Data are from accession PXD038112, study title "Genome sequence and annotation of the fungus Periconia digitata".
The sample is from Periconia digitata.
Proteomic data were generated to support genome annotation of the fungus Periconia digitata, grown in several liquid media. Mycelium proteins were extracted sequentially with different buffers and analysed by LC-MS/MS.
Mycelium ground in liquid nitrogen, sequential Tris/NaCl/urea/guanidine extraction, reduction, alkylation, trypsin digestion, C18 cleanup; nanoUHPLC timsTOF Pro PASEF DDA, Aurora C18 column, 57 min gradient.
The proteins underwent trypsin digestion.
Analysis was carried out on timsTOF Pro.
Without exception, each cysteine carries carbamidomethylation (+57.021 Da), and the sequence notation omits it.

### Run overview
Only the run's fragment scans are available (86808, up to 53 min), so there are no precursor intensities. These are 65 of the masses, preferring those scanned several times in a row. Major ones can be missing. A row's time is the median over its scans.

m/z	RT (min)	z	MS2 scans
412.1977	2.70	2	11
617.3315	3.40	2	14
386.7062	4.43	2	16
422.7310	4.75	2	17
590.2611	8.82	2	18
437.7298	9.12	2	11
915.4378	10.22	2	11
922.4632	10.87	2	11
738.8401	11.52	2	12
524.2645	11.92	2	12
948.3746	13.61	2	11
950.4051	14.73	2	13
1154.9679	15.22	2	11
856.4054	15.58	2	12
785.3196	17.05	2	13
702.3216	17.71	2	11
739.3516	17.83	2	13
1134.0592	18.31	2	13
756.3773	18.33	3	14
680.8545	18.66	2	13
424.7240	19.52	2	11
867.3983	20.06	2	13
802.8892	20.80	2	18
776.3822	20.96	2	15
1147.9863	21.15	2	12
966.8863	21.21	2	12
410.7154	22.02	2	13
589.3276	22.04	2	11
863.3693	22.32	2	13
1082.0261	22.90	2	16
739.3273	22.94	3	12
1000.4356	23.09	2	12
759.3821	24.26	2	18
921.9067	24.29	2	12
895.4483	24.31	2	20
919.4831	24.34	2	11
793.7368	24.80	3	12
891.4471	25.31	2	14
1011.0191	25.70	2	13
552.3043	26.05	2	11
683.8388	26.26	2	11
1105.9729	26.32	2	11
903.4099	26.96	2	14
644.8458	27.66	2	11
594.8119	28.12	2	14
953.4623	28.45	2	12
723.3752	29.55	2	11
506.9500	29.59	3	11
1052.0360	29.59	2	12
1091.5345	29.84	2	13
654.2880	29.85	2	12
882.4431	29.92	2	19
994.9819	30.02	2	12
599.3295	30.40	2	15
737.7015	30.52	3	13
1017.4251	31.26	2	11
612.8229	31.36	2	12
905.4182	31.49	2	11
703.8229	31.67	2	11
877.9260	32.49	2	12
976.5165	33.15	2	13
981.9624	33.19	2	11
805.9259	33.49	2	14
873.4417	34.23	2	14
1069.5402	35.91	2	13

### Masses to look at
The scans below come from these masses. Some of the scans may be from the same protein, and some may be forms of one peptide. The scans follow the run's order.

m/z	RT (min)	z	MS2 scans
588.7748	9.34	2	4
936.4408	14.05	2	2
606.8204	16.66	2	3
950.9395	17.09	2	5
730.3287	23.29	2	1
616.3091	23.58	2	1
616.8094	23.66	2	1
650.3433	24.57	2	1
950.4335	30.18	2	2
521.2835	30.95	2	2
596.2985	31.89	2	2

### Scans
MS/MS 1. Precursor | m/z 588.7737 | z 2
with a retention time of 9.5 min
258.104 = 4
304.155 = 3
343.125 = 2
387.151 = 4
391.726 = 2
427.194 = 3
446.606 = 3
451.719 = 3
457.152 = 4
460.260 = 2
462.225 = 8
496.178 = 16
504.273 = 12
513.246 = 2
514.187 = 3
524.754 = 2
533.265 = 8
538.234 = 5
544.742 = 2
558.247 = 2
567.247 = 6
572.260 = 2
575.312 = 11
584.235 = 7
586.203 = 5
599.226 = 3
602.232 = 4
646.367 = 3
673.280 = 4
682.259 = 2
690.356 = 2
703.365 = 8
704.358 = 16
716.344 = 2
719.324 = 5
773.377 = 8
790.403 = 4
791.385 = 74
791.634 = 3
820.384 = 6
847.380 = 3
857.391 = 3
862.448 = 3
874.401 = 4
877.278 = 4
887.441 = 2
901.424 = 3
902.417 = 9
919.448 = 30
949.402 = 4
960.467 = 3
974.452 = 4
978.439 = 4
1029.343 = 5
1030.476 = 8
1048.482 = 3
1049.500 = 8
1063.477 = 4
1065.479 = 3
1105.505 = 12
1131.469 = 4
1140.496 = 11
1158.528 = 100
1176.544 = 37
Annotation:
ion	m/z
b3	258.104
y2	304.155
y8-NH3 2+	451.719
y4	504.273
y9 2+	524.754
y10-NH3 2+	544.742
y5	575.312
b6-H2O	584.235
b6	602.232
b7	673.280
y6	704.358
y7-H2O	773.377
y7	791.385
y8-H2O	901.424
y8-NH3	902.417
y8	919.448
y9-H2O	1030.476
y9	1048.482
y10	1105.505
precursor	1176.544
Best hit: AGEQSEASLER (prob. 0.99)
From: CRAL-TRIO domain-containing protein (PDIGIT_LOCUS11619, A0A9W4UM46)

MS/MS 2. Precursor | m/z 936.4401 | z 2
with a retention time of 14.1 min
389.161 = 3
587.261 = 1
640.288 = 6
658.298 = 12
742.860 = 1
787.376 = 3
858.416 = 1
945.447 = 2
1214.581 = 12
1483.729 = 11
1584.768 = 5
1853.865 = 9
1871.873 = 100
Annotation:
ion	m/z
b4	389.161
b6	587.261
b7-H2O	640.288
b7	658.298
y7	787.376
y8	858.416
y9	945.447
y12	1214.581
y15	1483.729
y16	1584.768
precursor	1871.873
Best hit: GTETPTAPATSAPSETPEK (prob. 0.90)
From: CRAL-TRIO domain-containing protein (PDIGIT_LOCUS11619, A0A9W4UM46)

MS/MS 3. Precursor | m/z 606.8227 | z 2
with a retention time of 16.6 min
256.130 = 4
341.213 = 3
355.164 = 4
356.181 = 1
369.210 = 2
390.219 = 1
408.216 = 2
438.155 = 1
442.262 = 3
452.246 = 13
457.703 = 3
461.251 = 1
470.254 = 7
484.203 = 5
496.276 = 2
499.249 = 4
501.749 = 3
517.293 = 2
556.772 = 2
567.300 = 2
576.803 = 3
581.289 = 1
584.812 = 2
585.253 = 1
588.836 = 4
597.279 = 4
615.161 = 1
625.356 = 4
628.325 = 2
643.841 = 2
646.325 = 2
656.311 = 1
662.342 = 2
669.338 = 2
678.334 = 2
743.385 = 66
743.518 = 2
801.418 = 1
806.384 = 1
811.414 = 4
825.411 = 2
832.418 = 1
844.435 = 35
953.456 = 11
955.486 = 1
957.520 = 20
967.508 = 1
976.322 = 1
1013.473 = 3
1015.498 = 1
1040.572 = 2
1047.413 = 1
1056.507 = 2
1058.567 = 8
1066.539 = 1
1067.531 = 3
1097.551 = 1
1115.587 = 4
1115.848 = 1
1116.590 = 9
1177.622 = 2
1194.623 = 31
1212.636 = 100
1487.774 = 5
Annotation:
ion	m/z
b3	256.130
b4	369.210
a5	442.262
b5-H2O	452.246
b5	470.254
PEQE internal	484.203
y4	517.293
b6	567.300
y5-H2O	628.325
y5	646.325
b7-H2O	678.334
y6	743.385
b8-H2O	806.384
y7	844.435
b9	953.456
y8	957.520
y9-H2O	1040.572
y9	1058.567
b10	1066.539
y10	1115.587
precursor	1212.636
Best hit: PGTLTPEQEIK (prob. 0.99)
From: CRAL-TRIO domain-containing protein (PDIGIT_LOCUS11619, A0A9W4UM46)

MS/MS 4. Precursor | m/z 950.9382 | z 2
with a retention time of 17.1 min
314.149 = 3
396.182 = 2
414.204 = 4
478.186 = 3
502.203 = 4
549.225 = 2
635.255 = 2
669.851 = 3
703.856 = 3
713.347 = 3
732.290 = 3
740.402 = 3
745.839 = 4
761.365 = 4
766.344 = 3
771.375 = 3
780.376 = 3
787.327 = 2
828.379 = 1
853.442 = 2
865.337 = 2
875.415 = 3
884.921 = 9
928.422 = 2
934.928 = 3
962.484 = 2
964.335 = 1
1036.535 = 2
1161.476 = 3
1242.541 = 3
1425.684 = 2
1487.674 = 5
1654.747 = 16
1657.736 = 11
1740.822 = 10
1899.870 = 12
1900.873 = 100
Annotation:
ion	m/z
b4-H2O	396.182
b4	414.204
y6	635.255
b14-H2O 2+	703.856
b7	740.402
b15-H2O 2+	761.365
y8	865.337
b17-H2O 2+	875.415
b10	1036.535
y11	1161.476
y14	1487.674
b16	1654.747
precursor	1900.873
Best hit: ENVAPTKPAQETSADDLD (prob. 0.90)
From: CRAL-TRIO domain-containing protein (PDIGIT_LOCUS11619, A0A9W4UM46)

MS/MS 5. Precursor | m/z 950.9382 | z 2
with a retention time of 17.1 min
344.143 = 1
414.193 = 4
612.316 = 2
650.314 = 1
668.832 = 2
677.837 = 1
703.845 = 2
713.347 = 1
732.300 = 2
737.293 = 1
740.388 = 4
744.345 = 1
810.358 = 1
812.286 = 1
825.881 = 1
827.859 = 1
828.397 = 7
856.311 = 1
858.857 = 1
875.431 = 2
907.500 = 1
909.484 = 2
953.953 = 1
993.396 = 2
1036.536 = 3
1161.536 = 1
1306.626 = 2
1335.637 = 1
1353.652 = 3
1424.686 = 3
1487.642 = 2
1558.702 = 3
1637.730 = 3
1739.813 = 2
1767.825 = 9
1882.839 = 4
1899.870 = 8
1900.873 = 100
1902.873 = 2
Same precursor as scan 4 and at about the same time. Shared peaks include that scan's b4, b7 and b10.
Annotation:
ion	m/z
y3-H2O	344.143
b4	414.193
b14-H2O 2+	703.845
b7	740.388
y14 2+	744.345
y9	993.396
b10	1036.536
b13-H2O	1335.637
b13	1353.652
b14	1424.686
y15	1558.702
b16-NH3	1637.730
b17	1767.825
precursor	1900.873
Best hit: ENVAPTKPAQETSADDLD (prob. 0.90)
From: CRAL-TRIO domain-containing protein (PDIGIT_LOCUS11619, A0A9W4UM46)

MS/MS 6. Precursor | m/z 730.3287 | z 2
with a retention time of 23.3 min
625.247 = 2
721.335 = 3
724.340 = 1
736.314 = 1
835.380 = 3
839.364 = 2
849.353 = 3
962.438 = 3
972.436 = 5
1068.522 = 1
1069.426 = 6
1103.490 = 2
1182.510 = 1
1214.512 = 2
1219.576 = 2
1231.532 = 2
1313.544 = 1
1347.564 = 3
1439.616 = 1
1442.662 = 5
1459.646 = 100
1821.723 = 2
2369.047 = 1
Annotation:
ion	m/z
precursor-H2O 2+	721.335
b6	724.340
y6	736.314
y7	835.380
b7	839.364
y8	972.436
b9	1069.426
y9	1103.490
b10	1182.510
y10-NH3	1214.512
y10	1231.532
b11	1313.544
precursor	1459.646
Best hit: LDQMHVDDDIMK (prob. 0.99)
From: CRAL-TRIO domain-containing protein (PDIGIT_LOCUS11619, A0A9W4UM46)

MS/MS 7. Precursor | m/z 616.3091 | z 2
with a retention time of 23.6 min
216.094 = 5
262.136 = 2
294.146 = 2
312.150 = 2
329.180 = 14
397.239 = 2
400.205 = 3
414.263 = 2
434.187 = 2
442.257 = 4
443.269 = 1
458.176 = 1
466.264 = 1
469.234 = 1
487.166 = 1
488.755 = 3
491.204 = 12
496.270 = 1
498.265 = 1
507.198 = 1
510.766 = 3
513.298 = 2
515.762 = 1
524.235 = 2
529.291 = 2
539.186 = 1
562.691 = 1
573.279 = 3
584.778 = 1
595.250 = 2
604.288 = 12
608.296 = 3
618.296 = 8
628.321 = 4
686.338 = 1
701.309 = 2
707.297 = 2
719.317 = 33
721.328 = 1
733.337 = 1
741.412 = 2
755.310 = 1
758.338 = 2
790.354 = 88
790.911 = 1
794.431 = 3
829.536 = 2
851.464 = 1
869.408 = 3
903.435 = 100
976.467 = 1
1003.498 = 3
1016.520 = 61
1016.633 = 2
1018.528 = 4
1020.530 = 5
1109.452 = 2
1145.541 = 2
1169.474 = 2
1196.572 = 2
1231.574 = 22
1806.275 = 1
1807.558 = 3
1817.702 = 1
Annotation:
ion	m/z
b2	216.094
y2	262.136
b3-NH3	312.150
b3	329.180
y4	434.187
b4	442.257
y5	491.204
b5-NH3	496.270
b5	513.298
y6	604.288
b6	628.321
y7-H2O	701.309
y7	719.317
b7	741.412
y8	790.354
y9	903.435
y10	1016.520
Best hit: SQIIADLGGDDK (prob. 0.99)
From: CRAL-TRIO domain-containing protein (PDIGIT_LOCUS11619, A0A9W4UM46)

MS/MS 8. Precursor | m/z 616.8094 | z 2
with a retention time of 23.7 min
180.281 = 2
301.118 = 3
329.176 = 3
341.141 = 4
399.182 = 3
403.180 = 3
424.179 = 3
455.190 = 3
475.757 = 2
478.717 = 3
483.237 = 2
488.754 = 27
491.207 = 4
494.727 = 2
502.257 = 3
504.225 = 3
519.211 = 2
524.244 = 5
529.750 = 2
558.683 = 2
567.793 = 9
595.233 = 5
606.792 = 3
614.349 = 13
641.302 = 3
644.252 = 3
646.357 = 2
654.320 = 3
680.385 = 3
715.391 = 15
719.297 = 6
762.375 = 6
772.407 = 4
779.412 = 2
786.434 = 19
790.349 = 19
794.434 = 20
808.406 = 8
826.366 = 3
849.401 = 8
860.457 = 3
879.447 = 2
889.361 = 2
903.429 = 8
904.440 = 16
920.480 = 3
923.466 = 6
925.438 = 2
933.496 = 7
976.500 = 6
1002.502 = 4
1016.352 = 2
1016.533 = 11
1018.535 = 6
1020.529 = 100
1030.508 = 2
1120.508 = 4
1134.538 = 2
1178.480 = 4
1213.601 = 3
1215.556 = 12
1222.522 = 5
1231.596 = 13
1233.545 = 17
Annotation:
ion	m/z
b3	329.176
y5	491.207
y8	790.349
y9	903.429
y9 13C	904.440
y10	1016.533
precursor	1231.596
Best hit: SQIIADLGGDDK selected as M+1 (prob. 0.45) or something unlisted (prob. 0.55)
From: CRAL-TRIO domain-containing protein (PDIGIT_LOCUS11619, A0A9W4UM46), if the peptide is right

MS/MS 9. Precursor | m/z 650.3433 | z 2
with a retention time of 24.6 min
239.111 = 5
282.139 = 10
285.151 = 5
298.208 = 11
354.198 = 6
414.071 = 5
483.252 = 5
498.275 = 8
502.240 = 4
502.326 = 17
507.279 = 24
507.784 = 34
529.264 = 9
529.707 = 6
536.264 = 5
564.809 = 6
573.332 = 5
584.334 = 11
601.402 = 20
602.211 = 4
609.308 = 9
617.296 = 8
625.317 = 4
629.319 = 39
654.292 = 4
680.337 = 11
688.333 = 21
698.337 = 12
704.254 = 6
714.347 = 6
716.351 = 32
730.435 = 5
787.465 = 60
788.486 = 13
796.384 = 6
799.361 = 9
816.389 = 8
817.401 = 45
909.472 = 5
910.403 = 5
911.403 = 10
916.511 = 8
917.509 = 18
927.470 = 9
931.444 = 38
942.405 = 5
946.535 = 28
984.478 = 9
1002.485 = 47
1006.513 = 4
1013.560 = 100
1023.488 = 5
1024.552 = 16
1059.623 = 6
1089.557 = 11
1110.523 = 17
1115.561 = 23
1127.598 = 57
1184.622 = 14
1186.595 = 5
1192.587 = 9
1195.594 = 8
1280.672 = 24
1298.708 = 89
Annotation:
ion	m/z
b3	298.208
b6	584.334
y5	629.319
y6-H2O	698.337
y6	716.351
y7	817.401
y8	931.444
y9-H2O	984.478
y9	1002.485
y10	1115.561
y11	1186.595
Best hit: LALANTSPEDLR (prob. 0.99)
From: CRAL-TRIO domain-containing protein (PDIGIT_LOCUS11619, A0A9W4UM46)
Looks chimeric with: LGNPEGEVILTR (2+), giving b3 285.151, y5 601.402, y6 730.435, y7 787.465, y9 1013.560, y10 1127.598, y11 1184.622

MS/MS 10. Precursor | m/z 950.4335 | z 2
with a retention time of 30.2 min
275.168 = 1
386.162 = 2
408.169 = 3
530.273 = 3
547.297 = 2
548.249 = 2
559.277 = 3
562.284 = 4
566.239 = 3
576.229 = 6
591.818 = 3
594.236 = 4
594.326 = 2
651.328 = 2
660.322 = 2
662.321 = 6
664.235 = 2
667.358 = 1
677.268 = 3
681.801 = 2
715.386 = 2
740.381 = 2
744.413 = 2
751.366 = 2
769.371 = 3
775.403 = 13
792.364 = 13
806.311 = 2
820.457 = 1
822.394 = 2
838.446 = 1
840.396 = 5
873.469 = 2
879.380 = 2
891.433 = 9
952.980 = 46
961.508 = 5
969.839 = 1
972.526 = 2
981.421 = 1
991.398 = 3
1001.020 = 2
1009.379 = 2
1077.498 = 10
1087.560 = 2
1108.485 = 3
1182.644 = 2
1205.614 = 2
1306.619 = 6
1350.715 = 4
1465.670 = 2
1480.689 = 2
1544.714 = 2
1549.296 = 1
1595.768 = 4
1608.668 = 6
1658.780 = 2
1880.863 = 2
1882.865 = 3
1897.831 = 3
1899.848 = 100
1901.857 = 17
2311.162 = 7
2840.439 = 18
Annotation:
ion	m/z
y5	562.284
a5	566.239
b5-H2O	576.229
b5	594.236
b6-H2O	677.268
y7	792.364
b7-NH3	806.311
y8	891.433
b8-H2O	991.398
b9	1108.485
y11	1306.619
precursor	1899.848
Best hit: YEDSVTQWVTEGEQTK (prob. 0.90)
From: CRAL-TRIO domain-containing protein (PDIGIT_LOCUS11619, A0A9W4UM46)

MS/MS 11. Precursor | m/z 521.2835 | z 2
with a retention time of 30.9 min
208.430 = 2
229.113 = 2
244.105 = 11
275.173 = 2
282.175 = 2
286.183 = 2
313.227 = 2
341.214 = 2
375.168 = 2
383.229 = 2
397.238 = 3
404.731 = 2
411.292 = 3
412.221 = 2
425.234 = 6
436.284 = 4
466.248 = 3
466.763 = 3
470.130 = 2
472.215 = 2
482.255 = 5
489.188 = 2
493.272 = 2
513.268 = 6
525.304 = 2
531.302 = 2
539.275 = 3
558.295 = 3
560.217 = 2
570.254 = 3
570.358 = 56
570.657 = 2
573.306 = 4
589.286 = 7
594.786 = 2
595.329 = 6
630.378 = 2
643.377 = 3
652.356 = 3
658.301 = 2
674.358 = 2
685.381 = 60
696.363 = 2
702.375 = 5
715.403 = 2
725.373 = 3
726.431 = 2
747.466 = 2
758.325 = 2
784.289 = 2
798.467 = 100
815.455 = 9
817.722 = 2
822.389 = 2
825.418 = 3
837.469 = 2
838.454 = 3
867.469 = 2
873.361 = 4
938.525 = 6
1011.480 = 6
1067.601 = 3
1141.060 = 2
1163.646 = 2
Annotation:
ion	m/z
b2	244.105
y3	275.173
LDPV internal	425.234
b4	472.215
y6	570.358
y7	685.381
y8	798.467
b8	838.454
Best hit: GWLDPVVAGK (prob. 0.99)
From: CRAL-TRIO domain-containing protein (PDIGIT_LOCUS11619, A0A9W4UM46)

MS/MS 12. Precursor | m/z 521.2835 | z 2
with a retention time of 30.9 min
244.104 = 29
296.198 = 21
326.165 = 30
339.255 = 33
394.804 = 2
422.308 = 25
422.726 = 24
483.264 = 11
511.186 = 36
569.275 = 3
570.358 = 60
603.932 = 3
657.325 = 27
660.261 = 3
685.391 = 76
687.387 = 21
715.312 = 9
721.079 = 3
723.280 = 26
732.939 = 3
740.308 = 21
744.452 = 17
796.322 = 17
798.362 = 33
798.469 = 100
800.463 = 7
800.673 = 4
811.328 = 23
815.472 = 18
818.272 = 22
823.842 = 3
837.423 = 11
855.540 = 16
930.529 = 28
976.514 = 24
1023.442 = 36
The same precursor as scan 11 and at about the same time. The peaks in common include that scan's b2, y6, y7 and y8.
Annotation:
ion	m/z
b2	244.104
PVV internal	296.198
b5	569.275
y6	570.358
y7	685.391
y8	798.469
Best hit: GWLDPVVAGK (prob. 0.90)
From: CRAL-TRIO domain-containing protein (PDIGIT_LOCUS11619, A0A9W4UM46)

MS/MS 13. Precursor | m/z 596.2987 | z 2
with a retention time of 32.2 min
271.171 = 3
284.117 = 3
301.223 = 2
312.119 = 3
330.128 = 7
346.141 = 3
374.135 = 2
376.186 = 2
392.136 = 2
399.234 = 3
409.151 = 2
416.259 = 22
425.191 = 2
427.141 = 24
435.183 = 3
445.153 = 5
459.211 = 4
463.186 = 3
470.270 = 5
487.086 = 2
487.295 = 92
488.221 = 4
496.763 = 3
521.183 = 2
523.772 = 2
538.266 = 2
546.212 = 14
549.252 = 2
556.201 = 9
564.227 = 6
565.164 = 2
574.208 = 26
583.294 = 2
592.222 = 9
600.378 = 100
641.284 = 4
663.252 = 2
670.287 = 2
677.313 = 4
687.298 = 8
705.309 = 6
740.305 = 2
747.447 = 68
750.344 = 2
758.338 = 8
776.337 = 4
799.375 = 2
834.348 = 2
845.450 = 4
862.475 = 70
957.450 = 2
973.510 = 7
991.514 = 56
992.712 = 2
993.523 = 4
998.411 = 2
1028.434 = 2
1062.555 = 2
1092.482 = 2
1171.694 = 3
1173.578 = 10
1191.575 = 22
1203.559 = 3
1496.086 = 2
Annotation:
ion	m/z
y2-NH3	271.171
b3-H2O	312.119
b3	330.128
DFL internal	376.186
y3-NH3	399.234
y3	416.259
b4-H2O	427.141
b4	445.153
y4-NH3	470.270
y4	487.295
a5	564.227
b5-H2O	574.208
b5	592.222
y5	600.378
a6	677.313
b6-H2O	687.298
b6	705.309
y6	747.447
b7-H2O	758.338
b7	776.337
y7-NH3	845.450
y7	862.475
y8-H2O	973.510
y8	991.514
y9	1062.555
Best hit: EAEDFLAQLR (prob. 0.99)
From: CRAL-TRIO domain-containing protein (PDIGIT_LOCUS11619, A0A9W4UM46)

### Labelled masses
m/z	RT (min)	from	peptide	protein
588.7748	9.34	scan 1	AGEQSEASLER	CRAL-TRIO domain-containing protein (A0A9W4UM46)
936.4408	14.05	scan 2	GTETPTAPATSAPSETPEK	CRAL-TRIO domain-containing protein (A0A9W4UM46)
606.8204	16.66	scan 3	PGTLTPEQEIK	CRAL-TRIO domain-containing protein (A0A9W4UM46)
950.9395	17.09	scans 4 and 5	ENVAPTKPAQETSADDLD	CRAL-TRIO domain-containing protein (A0A9W4UM46)
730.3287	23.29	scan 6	LDQMHVDDDIMK	CRAL-TRIO domain-containing protein (A0A9W4UM46)
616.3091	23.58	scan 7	SQIIADLGGDDK	CRAL-TRIO domain-containing protein (A0A9W4UM46)
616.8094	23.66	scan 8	SQIIADLGGDDK selected as M+1 (only a guess)	CRAL-TRIO domain-containing protein (A0A9W4UM46), if the peptide is right
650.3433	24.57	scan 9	LALANTSPEDLR	CRAL-TRIO domain-containing protein (A0A9W4UM46)
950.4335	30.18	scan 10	YEDSVTQWVTEGEQTK	CRAL-TRIO domain-containing protein (A0A9W4UM46)
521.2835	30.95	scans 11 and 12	GWLDPVVAGK	CRAL-TRIO domain-containing protein (A0A9W4UM46)
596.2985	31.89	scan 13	EAEDFLAQLR	CRAL-TRIO domain-containing protein (A0A9W4UM46)

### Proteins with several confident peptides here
- Scans 1, 2, 3, 4, 5, 6, 7, 9, 10, 11, 12 and 13: 10 peptides of CRAL-TRIO domain-containing protein (PDIGIT_LOCUS11619, A0A9W4UM46). These scans cover residues 124-134, 158-176, 239-250, 292-303, 323-332, 358-368, 443-452, 469-480, 516-531 and 589-606 of its 606 residues. Scan 8 may belong here too.